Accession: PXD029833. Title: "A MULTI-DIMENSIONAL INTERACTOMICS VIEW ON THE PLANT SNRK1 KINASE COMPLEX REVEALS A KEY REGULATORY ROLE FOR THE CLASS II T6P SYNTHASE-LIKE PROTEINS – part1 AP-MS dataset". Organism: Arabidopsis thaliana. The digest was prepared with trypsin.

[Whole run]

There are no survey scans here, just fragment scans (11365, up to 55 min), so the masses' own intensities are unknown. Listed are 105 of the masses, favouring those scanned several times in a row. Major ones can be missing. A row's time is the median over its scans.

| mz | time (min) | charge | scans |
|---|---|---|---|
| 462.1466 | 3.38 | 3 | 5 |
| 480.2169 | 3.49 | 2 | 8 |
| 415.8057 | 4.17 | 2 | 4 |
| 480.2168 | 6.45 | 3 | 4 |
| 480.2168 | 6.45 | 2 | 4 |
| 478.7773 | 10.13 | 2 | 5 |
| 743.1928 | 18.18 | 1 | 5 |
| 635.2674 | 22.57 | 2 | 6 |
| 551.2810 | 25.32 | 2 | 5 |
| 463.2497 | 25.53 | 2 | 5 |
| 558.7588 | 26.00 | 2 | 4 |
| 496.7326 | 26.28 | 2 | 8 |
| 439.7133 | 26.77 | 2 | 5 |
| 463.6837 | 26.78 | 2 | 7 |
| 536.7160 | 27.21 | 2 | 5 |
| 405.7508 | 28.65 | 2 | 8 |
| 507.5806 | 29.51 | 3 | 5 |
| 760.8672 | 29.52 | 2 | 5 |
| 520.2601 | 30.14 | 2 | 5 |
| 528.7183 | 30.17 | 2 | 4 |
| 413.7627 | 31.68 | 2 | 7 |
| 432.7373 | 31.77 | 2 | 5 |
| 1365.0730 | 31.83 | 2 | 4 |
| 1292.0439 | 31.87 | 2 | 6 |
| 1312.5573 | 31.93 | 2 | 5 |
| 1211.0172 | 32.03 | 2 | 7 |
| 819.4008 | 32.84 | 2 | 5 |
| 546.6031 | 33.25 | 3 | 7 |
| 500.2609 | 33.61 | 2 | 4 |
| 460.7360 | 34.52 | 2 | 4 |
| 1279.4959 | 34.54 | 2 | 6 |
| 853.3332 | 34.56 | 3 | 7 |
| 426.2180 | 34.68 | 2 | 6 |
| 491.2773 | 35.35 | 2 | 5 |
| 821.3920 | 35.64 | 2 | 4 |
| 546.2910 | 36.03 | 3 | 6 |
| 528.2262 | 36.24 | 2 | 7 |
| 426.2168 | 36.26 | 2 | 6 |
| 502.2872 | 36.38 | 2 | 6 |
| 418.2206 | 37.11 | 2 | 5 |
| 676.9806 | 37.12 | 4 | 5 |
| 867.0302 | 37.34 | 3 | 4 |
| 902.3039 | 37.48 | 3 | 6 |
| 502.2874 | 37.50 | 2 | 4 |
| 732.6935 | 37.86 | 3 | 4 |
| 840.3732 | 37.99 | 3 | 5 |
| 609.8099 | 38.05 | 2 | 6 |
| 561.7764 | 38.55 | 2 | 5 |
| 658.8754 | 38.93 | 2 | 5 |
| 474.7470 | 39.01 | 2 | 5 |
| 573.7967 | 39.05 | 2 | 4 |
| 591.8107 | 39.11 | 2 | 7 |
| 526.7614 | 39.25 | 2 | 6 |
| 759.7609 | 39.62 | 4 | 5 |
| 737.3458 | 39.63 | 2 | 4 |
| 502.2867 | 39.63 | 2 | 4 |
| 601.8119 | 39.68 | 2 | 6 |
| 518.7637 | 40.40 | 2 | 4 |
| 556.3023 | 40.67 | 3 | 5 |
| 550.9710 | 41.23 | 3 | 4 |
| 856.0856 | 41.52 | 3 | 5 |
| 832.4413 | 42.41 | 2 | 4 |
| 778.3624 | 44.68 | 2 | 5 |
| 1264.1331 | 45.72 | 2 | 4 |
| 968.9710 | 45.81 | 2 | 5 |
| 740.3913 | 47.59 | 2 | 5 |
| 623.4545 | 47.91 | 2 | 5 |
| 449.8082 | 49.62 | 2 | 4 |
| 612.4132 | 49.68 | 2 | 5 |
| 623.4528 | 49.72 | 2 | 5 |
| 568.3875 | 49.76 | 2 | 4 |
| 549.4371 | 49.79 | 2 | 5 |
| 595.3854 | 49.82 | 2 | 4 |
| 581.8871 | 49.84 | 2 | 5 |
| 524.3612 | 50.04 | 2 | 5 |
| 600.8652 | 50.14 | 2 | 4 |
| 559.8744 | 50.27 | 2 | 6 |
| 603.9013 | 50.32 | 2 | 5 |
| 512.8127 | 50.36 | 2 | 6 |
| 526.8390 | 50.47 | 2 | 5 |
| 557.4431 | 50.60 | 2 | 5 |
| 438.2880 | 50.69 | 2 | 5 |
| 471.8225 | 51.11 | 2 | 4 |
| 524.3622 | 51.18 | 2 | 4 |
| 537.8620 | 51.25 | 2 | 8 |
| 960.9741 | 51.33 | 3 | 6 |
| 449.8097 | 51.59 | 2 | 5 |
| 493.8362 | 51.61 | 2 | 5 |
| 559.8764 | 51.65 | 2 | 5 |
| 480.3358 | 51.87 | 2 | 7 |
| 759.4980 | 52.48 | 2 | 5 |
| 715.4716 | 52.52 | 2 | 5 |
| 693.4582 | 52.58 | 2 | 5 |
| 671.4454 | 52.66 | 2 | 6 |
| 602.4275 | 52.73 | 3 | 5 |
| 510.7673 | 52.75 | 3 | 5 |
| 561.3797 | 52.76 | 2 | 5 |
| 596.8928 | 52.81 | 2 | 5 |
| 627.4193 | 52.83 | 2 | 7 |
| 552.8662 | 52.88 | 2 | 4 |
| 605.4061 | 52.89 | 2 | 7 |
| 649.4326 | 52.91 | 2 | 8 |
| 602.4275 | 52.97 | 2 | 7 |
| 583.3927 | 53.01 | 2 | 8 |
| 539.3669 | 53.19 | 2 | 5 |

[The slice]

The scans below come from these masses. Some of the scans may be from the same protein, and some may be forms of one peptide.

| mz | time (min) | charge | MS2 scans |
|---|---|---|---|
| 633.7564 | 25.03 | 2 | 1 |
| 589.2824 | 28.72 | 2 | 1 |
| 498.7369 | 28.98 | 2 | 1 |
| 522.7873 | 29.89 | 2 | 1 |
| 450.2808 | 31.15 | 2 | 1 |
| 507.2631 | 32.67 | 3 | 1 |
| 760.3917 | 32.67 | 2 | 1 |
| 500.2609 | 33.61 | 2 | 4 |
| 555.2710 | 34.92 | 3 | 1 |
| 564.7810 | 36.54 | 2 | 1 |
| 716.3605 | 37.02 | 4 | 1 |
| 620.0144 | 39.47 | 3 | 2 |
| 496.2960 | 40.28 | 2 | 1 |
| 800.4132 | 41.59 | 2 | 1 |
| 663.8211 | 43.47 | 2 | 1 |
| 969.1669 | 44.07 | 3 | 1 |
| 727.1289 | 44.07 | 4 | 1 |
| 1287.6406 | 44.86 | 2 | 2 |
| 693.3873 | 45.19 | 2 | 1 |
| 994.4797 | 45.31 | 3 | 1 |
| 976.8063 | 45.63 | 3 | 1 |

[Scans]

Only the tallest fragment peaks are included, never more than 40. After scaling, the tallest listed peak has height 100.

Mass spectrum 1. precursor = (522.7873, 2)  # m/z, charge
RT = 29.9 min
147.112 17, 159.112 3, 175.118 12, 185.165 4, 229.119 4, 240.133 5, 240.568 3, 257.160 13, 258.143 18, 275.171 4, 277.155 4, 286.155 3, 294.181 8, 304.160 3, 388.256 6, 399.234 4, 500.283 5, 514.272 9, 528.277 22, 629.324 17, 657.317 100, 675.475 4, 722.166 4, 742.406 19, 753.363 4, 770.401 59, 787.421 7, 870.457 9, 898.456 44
Fragment annotation: y1+ 147.112, y2+ 275.171, y3+ 388.256, b3+ 399.234, b4+ 528.277, b5+ 657.317, b6+ 770.401, b7+ 898.456, y2-H2O+ 257.160, y2-NH3+ 258.143, y7-H2O+ 870.457, a4+ 500.283, a5+ 629.324, a6+ 742.406, precursor-NH3++ 514.272
Sequence: REIEELQK (almost certain)

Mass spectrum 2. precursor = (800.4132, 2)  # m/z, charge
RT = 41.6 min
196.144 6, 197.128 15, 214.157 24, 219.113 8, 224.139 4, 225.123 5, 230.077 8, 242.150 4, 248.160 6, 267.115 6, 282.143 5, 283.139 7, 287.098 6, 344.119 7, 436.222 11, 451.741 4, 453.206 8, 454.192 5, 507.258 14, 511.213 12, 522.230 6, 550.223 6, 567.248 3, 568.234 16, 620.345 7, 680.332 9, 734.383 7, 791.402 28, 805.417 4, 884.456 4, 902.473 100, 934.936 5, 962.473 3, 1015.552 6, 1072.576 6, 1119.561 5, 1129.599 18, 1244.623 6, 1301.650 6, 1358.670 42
Fragment annotation: y2+ 248.160, y4+ 436.222, y5+ 507.258, y6+ 620.345, y7+ 734.383, y8+ 805.417, y9+ 902.473, y9++ 451.741, y10+ 1015.552, y11+ 1072.576, y12+ 1129.599, y13+ 1244.623, y14+ 1301.650, y15+ 1358.670, b2+ 242.150, y9-H2O+ 884.456, b2-H2O+ 224.139, b2-NH3+ 225.123, b3-NH3+ 282.143, b5-H2O+ 453.206, b5-NH3+ 454.192, b6-NH3+ 511.213, b7-H2O+ 567.248, b7-NH3+ 568.234, b8-H2O+ 680.332, b11-H2O+ 962.473, a2+ 214.157, precursor-H2O++ 791.402, internal GGD 230.077, internal PAN 283.139, internal GGDG 287.098
Sequence: QIGGDGGLPANLAGMTK (almost certain)

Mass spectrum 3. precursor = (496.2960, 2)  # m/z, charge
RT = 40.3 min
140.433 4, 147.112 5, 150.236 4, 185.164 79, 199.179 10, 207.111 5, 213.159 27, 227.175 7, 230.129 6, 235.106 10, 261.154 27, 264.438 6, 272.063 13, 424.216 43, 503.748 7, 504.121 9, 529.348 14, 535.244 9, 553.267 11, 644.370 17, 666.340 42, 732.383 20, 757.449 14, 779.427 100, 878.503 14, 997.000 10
Fragment annotation: y1+ 147.112, y2+ 261.154, y3+ 424.216, y4+ 553.267, y5+ 666.340, y6+ 779.427, y7+ 878.503, b2+ 213.159, y4-H2O+ 535.244, a2+ 185.164, internal IL-CO 199.179, internal IL 227.175
Sequence: IVILEYNK (almost certain)

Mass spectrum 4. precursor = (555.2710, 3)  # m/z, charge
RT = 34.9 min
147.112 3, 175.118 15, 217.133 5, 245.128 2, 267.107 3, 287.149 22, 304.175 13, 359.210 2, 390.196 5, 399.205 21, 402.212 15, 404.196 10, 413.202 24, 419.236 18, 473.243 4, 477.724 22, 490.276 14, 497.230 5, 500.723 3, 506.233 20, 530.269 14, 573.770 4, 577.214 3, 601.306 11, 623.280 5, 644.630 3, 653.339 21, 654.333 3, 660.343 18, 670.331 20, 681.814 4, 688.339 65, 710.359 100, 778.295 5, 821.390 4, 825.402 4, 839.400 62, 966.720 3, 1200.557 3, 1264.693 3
Fragment annotation: y1+ 175.118, y3+ 419.236, y4+ 490.276, y5+ 653.339, y6+ 710.359, y7+ 839.400, b2+ 304.175, b4+ 530.269, b5+ 601.306, b6+ 688.339, b7+ 825.402, b7++ 413.202, b8++ 477.724, b9++ 506.233, b11++ 623.280, y3-NH3+ 402.212, y4-NH3+ 473.243, y7-H2O+ 821.390, b2-NH3+ 287.149, b6-H2O+ 670.331, b7-H2O++ 404.196, b9-H2O++ 497.230, a6+ 660.343, internal PF-CO 217.133, internal PF 245.128, internal HE 267.107
Sequence: FRPEASHEGYAPFR (almost certain)

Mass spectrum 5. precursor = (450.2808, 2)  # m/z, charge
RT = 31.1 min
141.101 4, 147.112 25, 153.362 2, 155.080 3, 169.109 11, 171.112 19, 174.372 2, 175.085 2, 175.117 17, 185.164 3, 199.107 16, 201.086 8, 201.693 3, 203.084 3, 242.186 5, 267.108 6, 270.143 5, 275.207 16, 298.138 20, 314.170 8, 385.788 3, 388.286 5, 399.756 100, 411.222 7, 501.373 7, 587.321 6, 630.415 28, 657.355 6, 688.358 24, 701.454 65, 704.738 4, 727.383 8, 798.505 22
Fragment annotation: y1+ 147.112, y2+ 275.207, y3+ 388.286, y4+ 501.373, y5+ 630.415, y6+ 701.454, y7+ 798.505, y7++ 399.756, b2+ 199.107, b3+ 270.143, a2+ 171.112, internal AE 201.086, internal LK 242.186, internal PAE 298.138, internal AEI 314.170, internal PAEI 411.222
Sequence: TPAEILKK (almost certain)

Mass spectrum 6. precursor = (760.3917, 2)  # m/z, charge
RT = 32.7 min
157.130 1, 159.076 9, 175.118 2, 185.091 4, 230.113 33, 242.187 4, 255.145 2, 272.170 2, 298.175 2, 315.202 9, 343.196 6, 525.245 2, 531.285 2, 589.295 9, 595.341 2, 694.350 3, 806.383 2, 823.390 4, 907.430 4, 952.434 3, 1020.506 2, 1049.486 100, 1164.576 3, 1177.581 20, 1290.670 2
Fragment annotation: y1+ 175.118, y2+ 272.170, y5+ 531.285, y6+ 694.350, y7+ 823.390, y8+ 952.434, y9+ 1049.486, y9++ 525.245, y10+ 1177.581, y10++ 589.295, y11+ 1290.670, b2+ 159.076, b3+ 230.113, b4+ 343.196, y2-NH3+ 255.145, a4+ 315.202, internal SP 185.091, internal IK 242.187
Sequence: SAAIKPEEYTASPR (almost certain)

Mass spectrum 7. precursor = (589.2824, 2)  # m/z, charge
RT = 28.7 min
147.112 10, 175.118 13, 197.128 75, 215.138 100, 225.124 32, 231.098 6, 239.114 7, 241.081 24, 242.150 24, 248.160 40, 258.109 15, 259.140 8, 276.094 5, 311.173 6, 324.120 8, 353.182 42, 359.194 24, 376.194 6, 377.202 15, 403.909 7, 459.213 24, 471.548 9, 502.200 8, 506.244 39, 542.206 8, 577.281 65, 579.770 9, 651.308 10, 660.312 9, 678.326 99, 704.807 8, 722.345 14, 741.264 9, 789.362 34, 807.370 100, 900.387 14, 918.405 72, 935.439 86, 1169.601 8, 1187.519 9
Fragment annotation: y1+ 147.112, y2+ 248.160, y3+ 377.202, y4+ 506.244, y5+ 577.281, y6+ 678.326, y7+ 807.370, y3-H2O+ 359.194, y6-H2O+ 660.312, y7-H2O+ 789.362, y8-NH3+ 918.405, y8-H2O++ 459.213, b2-H2O+ 225.124, b3-H2O+ 353.182, a2+ 215.138, internal ET 231.098, internal IQ 242.150, internal QE 258.109
Sequence: EIQETAEETK (almost certain)

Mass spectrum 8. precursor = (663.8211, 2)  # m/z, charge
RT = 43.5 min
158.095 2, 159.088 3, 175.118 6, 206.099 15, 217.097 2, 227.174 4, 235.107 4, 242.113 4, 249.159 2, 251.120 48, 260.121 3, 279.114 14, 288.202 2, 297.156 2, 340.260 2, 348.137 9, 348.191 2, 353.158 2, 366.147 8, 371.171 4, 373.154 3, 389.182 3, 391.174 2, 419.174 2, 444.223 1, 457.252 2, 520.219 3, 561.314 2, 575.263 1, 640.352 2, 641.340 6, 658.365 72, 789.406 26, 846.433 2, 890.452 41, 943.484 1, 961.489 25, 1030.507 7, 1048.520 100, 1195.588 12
Fragment annotation: y1+ 175.118, y2+ 288.202, y4+ 561.314, y5+ 658.365, y6+ 789.406, y7+ 890.452, y8+ 961.489, y9+ 1048.520, y10+ 1195.588, b2+ 279.114, b3+ 366.147, y3-NH3+ 457.252, y5-H2O+ 640.352, y5-NH3+ 641.340, y8-H2O+ 943.484, y9-H2O+ 1030.507, b3-H2O+ 348.137, b4-H2O+ 419.174, b5-H2O+ 520.219, a2+ 251.120, internal FS-H2O 217.097, internal FS 235.107, internal SAT-H2O 242.113, internal SAT 260.121, internal PSW-H2O 353.158, internal PSW 371.171
Sequence: MFSATMPSWIR (almost certain)

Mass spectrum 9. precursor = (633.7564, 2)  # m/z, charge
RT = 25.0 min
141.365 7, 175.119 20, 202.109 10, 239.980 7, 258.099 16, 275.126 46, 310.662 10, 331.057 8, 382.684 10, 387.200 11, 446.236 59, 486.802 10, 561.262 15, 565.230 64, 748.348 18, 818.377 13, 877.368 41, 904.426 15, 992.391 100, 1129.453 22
Fragment annotation: y1+ 175.119, y4+ 446.236, y5+ 561.262, y8+ 877.368, y9+ 992.391, y10+ 1129.453, y10++ 565.230, b2+ 275.126
Sequence: HHDNSDDVGDR (almost certain)

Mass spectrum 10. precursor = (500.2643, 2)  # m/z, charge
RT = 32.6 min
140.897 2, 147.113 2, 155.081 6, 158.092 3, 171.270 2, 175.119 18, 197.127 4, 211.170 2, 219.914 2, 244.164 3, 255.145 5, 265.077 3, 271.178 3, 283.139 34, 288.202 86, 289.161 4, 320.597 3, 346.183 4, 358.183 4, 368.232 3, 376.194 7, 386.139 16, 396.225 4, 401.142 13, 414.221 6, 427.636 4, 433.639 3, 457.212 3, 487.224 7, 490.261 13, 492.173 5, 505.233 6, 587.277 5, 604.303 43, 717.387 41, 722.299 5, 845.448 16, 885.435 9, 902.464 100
Fragment annotation: y1+ 175.119, y2+ 288.202, y4+ 490.261, y5+ 604.303, y6+ 717.387, y7+ 845.448, y8+ 902.464, b2+ 155.081, b3+ 283.139, b4+ 396.225, y1-NH3+ 158.092, y2-NH3+ 271.178, y5-NH3+ 587.277, y7-H2O++ 414.221, y8-NH3+ 885.435, a3+ 255.145, a4+ 368.232
Sequence: PGQLNSDLR (almost certain)

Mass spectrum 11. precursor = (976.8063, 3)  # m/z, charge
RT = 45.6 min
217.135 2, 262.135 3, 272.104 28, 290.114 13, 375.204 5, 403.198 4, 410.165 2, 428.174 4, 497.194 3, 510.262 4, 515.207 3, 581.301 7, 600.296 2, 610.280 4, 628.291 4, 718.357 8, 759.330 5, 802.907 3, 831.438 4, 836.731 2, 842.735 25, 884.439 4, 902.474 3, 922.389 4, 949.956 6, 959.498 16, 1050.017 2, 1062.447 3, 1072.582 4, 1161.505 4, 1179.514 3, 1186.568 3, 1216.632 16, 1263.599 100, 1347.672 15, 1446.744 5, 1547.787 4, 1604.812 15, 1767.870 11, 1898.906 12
Fragment annotation: y4+ 510.262, y5+ 581.301, y6+ 718.357, y7+ 831.438, y8+ 902.474, y9+ 959.498, y10+ 1072.582, y12+ 1216.632, y13+ 1347.672, y14+ 1446.744, y15+ 1547.787, y16+ 1604.812, y16++ 802.907, y17+ 1767.870, y17++ 884.439, y18+ 1898.906, y18++ 949.956, y20++ 1050.017, y23++ 1186.568, y25++ 1263.599, b3+ 290.114, b4+ 403.198, b3-H2O+ 272.104, a4+ 375.204, internal PGGSE 428.174, internal PGGSES 515.207
Sequence: ASMIPGGSESIMYGTVMGSIGALHAFTSR (almost certain)

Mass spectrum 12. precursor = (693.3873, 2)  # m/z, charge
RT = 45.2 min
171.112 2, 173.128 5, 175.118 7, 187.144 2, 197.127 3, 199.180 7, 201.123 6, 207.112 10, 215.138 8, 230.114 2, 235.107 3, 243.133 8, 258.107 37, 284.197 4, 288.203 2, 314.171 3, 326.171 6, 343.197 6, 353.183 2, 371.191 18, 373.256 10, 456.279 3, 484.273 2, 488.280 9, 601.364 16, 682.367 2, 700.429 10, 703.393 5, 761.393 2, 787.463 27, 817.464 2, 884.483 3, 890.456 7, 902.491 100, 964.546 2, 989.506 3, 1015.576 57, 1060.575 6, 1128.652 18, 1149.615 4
Fragment annotation: y1+ 175.118, y3+ 373.256, y4+ 488.280, y5+ 601.364, y6+ 700.429, y7+ 787.463, y8+ 902.491, y9+ 1015.576, y10+ 1128.652, b3+ 258.107, b4+ 371.191, b5+ 484.273, y8-H2O+ 884.483, b4-H2O+ 353.183, a3+ 230.114, a4+ 343.197, a5+ 456.279, internal EL-CO 215.138, internal EL 243.133, internal AEL 314.171
Sequence: GAELIDSVLDVVR (almost certain)

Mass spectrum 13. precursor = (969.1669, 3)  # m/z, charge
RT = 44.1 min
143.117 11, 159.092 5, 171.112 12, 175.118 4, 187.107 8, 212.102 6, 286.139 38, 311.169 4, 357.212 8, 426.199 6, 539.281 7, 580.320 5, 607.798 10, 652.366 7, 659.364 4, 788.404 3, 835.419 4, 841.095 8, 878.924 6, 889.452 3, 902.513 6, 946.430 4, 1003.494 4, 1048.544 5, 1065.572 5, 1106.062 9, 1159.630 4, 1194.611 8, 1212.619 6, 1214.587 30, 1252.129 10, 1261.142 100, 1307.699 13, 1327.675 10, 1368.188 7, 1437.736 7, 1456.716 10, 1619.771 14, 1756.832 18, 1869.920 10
Fragment annotation: y1+ 175.118, y5+ 659.364, y6+ 788.404, y7+ 889.452, y8+ 1003.494, y10+ 1214.587, y10++ 607.798, y11+ 1327.675, y12+ 1456.716, y13+ 1619.771, y14+ 1756.832, y14++ 878.924, y15+ 1869.920, y17++ 1048.544, y18++ 1106.062, y20++ 1212.619, y21++ 1261.142, y23++ 1368.188, b2+ 171.112, b3+ 286.139, y21-H2O++ 1252.129, a2+ 143.117, internal PN 212.102, internal VPN 311.169, internal DVPN 426.199, internal PNVDL 539.281, internal PNVDLI 652.366
Sequence: GLDVPNVDLIIHYELPNNTETFVHR (almost certain)

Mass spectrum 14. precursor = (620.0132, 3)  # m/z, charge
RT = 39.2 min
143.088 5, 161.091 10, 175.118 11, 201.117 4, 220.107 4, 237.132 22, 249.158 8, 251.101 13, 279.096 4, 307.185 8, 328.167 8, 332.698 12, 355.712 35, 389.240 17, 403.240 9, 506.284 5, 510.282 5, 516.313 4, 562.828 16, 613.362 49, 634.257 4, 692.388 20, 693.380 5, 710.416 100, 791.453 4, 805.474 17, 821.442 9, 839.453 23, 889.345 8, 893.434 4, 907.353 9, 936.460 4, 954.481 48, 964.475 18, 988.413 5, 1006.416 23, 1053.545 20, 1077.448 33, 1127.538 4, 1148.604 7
Fragment annotation: y1+ 175.118, y4+ 516.313, y5+ 613.362, y5++ 307.185, y6+ 710.416, y6++ 355.712, y7+ 839.453, y8+ 954.481, y9+ 1053.545, b2+ 237.132, b6+ 692.388, b7+ 805.474, b7++ 403.240, b9++ 510.282, b10+ 1148.604, y6-NH3+ 693.380, y7-H2O+ 821.442, y8-H2O+ 936.460, internal PMV 328.167
Sequence: VHKPMVIVDEPPVIER (almost certain)

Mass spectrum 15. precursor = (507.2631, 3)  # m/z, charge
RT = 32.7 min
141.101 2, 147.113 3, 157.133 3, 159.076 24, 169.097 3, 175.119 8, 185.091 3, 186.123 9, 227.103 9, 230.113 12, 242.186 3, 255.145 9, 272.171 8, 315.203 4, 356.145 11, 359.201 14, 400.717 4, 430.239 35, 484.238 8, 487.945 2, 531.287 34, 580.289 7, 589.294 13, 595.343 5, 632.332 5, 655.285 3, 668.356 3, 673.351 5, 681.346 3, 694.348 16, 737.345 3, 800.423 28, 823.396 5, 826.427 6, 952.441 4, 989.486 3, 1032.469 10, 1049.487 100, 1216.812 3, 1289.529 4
The same neutral mass as scan 6, in a different charge state and at about the same time. Shared peaks include scan 6's y1+, y2+, y5+, y6+, y7+, y8+, y9+ and y10++.
Fragment annotation: y1+ 175.119, y2+ 272.171, y3+ 359.201, y4+ 430.239, y5+ 531.287, y6+ 694.348, y7+ 823.396, y8+ 952.441, y9+ 1049.487, y10++ 589.294, y12++ 681.346, b2+ 159.076, b3+ 230.113, b8+ 826.427, b9+ 989.486, y2-NH3+ 255.145, y9-NH3+ 1032.469, y10-H2O++ 580.289, internal SP 185.091, internal PE 227.103, internal IK 242.186, internal PEE 356.145, internal KPEE 484.238
Sequence: SAAIKPEEYTASPR (almost certain)

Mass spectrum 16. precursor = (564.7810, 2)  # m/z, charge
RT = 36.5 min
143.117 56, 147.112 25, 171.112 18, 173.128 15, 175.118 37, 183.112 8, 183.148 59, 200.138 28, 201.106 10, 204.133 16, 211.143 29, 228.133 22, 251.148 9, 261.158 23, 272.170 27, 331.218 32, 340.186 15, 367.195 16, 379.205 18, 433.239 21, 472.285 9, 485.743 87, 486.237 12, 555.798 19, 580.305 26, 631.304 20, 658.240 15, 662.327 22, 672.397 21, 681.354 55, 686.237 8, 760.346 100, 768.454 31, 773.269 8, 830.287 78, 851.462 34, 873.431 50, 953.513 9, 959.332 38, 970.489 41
Fragment annotation: y1+ 147.112, y2+ 204.133, y3+ 367.195, y5+ 631.304, y6+ 760.346, y7+ 873.431, y8+ 970.489, y8++ 485.743, a3+ 228.133, internal PIE 340.186
Sequence: GTPIETYYGK (almost certain)

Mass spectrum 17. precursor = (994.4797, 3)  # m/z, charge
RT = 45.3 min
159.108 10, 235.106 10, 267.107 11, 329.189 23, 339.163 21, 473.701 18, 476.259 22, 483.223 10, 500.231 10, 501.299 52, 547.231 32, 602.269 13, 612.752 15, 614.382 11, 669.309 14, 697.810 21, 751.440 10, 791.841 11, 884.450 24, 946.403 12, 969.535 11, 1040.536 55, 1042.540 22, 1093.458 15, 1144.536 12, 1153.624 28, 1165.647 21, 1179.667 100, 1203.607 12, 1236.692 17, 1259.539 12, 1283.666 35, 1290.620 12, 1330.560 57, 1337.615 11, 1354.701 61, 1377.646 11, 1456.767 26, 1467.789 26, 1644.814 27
Fragment annotation: y5+ 501.299, y6+ 614.382, y7+ 751.440, y11+ 1165.647, y12+ 1236.692, y14+ 1456.767, y16+ 1644.814, b2+ 267.107, b8+ 946.403, b8++ 473.701, b9+ 1093.458, b9++ 547.231, b10++ 612.752, b11++ 669.309, b12++ 697.810, b14++ 791.841
Sequence: EHHDDLAQFMLGMGYATEALHLPGISK (almost certain)

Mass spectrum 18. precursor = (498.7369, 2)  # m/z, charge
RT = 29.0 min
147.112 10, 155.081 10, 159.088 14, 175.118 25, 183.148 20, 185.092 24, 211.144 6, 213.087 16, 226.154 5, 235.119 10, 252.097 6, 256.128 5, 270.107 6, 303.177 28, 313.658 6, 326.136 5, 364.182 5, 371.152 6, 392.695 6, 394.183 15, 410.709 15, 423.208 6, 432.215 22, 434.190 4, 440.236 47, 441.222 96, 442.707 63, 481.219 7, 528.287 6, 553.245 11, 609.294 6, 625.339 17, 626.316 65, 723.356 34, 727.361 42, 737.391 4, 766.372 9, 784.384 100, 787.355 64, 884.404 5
Fragment annotation: y1+ 175.118, y2+ 303.177, y3+ 440.236, y4+ 626.316, y4++ 313.658, y5+ 727.361, y5++ 364.182, y6+ 784.384, y6++ 392.695, y7++ 441.222, b2+ 213.087, b3+ 270.107, b4+ 371.152, y3-NH3+ 423.208, y4-NH3+ 609.294, y6-H2O+ 766.372, y7-H2O++ 432.215, b3-H2O+ 252.097, a2+ 185.092, internal PG 155.081, internal PGT 256.128
Sequence: DPGTWHQR (almost certain)

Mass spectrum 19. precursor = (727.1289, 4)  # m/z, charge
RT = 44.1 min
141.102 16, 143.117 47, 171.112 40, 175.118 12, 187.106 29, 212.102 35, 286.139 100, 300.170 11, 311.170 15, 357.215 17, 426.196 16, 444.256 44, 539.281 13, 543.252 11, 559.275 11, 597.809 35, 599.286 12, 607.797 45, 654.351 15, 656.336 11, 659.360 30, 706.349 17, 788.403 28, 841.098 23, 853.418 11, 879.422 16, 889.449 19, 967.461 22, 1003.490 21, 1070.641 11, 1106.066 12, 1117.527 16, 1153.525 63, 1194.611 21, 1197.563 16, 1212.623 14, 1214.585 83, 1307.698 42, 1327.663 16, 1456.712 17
The same neutral mass as scan 13, at another charge and at about the same time. Shared peaks include scan 13's y7+, y8+, y10+, y10++, y11+, y12+, y18++ and y20++.
Fragment annotation: y1+ 175.118, y5+ 659.360, y6+ 788.403, y7+ 889.449, y8+ 1003.490, y9+ 1117.527, y9++ 559.275, y10+ 1214.585, y10++ 607.797, y11+ 1327.663, y12+ 1456.712, y18++ 1106.066, y20++ 1212.623, y21+++ 841.098, b2+ 171.112, b3+ 286.139, y10-NH3+ 1197.563, y10-NH3++ 599.286, a2+ 143.117, internal PN 212.102, internal VPN 311.170, internal DVPN 426.196, internal PNVDL 539.281, internal IHYE 543.252
Sequence: GLDVPNVDLIIHYELPNNTETFVHR (almost certain)
Looks chimeric with: LWGENFFDPATR (2+, m/z 726.85): b2+ 300.170, y4+ 444.256, y6+ 706.349, y7+ 853.418, y8+ 967.461, y10+ 1153.525

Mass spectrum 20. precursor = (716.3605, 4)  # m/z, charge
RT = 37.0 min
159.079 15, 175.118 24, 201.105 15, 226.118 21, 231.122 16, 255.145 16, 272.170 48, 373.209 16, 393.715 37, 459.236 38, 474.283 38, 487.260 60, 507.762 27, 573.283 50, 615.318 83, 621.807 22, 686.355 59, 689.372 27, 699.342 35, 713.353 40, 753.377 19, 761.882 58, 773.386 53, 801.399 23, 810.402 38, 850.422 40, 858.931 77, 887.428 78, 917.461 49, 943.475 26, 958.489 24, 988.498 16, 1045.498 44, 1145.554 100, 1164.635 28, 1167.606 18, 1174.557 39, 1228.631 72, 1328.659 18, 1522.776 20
Fragment annotation: y1+ 175.118, y2+ 272.170, y4+ 487.260, y5+ 615.318, y6+ 686.355, y7+ 773.386, y8+ 887.428, y10+ 1045.498, y13+ 1328.659, y14++ 713.353, y15++ 761.882, y16++ 810.402, y17++ 858.931, b6+ 689.372, b7++ 393.715, b8+ 917.461, b8++ 459.236, b9++ 507.762, b10+ 1145.554, b10++ 573.283, b11++ 621.807, y2-NH3+ 255.145, y16-H2O++ 801.399, b16-H2O++ 850.422, b18-H2O++ 943.475, internal PQ 226.118
Sequence: KHPTPQPMPMPPPPPSVSANSAQSQPR at M+1 (almost certain)

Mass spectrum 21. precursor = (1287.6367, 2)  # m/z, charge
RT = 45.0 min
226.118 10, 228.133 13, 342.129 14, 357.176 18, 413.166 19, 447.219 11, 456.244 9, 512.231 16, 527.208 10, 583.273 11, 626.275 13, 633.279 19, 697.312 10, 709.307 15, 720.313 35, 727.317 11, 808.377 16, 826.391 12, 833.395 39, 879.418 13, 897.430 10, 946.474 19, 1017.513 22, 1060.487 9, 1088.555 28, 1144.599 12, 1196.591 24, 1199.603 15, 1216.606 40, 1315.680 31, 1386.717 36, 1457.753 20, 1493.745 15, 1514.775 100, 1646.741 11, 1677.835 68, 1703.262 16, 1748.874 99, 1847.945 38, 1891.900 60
Fragment annotation: y4+ 447.219, y6+ 633.279, y7+ 720.313, y8+ 833.395, y9+ 946.474, y10+ 1017.513, y11+ 1088.555, y12+ 1216.606, y13+ 1315.680, y14+ 1386.717, y15+ 1457.753, y16+ 1514.775, y17+ 1677.835, y18+ 1748.874, y19+ 1847.945, b7+ 727.317, b8+ 826.391, b9+ 897.430, b10+ 1060.487, b7-H2O+ 709.307, b8-H2O+ 808.377, b9-H2O+ 879.418, internal IN 228.133, internal PDE 342.129, internal PDEA 413.166, internal PDEAV 512.231, internal PDEAVA 583.273
Sequence: SINPDEAVAYGAAVQAAILSGEGNEK (almost certain)

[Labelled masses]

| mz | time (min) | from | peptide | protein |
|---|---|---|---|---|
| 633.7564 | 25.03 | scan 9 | HHDNSDDVGDR | LOW protein: zinc finger CCCH domain protein (A0A178UDP8) |
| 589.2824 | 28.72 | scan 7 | EIQETAEETK | SKIP |
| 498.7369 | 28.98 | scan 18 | DPGTWHQR | HULK3 |
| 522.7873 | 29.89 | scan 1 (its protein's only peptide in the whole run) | REIEELQK | PMD1 (rests on one peptide) |
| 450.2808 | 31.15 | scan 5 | TPAEILKK | SAP130A |
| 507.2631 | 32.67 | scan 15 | SAAIKPEEYTASPR | FLZ-type domain-containing protein (A0A654EP14) |
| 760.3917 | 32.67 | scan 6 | SAAIKPEEYTASPR | FLZ-type domain-containing protein (A0A654EP14) |
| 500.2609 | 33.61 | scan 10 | PGQLNSDLR | TUBB4 (or a close relative) |
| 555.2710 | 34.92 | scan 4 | FRPEASHEGYAPFR | EXA1 |
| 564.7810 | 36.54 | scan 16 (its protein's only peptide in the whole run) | GTPIETYYGK | Retroelement pol polyprotein-like (Q9FIC5) (rests on one peptide) |
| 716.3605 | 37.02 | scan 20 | KHPTPQPMPMPPPPPSVSANSAQSQPR at M+1 | ESP1 (A0A178W8Y4) |
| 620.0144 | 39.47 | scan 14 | VHKPMVIVDEPPVIER | FLZ-type domain-containing protein (A0A654EP14) |
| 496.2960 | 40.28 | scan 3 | IVILEYNK | SAP130A |
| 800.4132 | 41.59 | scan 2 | QIGGDGGLPANLAGMTK | ESP1 (A0A178W8Y4) |
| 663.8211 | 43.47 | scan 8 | MFSATMPSWIR | RH53 (or a close relative) |
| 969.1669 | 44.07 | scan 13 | GLDVPNVDLIIHYELPNNTETFVHR | RH53 |
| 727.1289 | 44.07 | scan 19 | GLDVPNVDLIIHYELPNNTETFVHR | RH53 |
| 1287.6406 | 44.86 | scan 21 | SINPDEAVAYGAAVQAAILSGEGNEK | HSP70-3 (or a close relative) |
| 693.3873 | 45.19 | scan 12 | GAELIDSVLDVVR | TUBB4 (or a close relative) |
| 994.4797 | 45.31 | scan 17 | EHHDDLAQFMLGMGYATEALHLPGISK | TWD40-2 |
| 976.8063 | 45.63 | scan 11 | ASMIPGGSESIMYGTVMGSIGALHAFTSR | SAP130A |

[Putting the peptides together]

- Scans 2 and 20: 2 peptides of ESP1 (AXX17_At1g68120, A0A178W8Y4). These scans cover residues 5-21 and 124-150 of its 388 residues.
- Scans 3, 5 and 11: 3 peptides of Spliceosome-associated protein 130 A (SAP130A, P0DKL4). These scans cover residues 86-93, 1105-1133 and 1198-1205 of its 1214 residues.
- Scans 6, 14 and 15: 2 peptides of FLZ-type domain-containing protein (AN1_LOCUS6536, A0A654EP14). These scans cover residues 24-37 and 126-141 of its 222 residues.
- Scans 8, 13 and 19: 2 peptides of DEAD-box ATP-dependent RNA helicase 53, mitochondrial (RH53, Q9LUW5). These scans cover residues 286-296 and 411-435 of its 616 residues. 1 of the peptides could also come from a close relative.
- Scans 10 and 12: 2 peptides of Tubulin beta-4 chain (TUBB4, P24636). These scans cover residues 109-121 and 243-251 of its 444 residues. Each could also come from a close relative.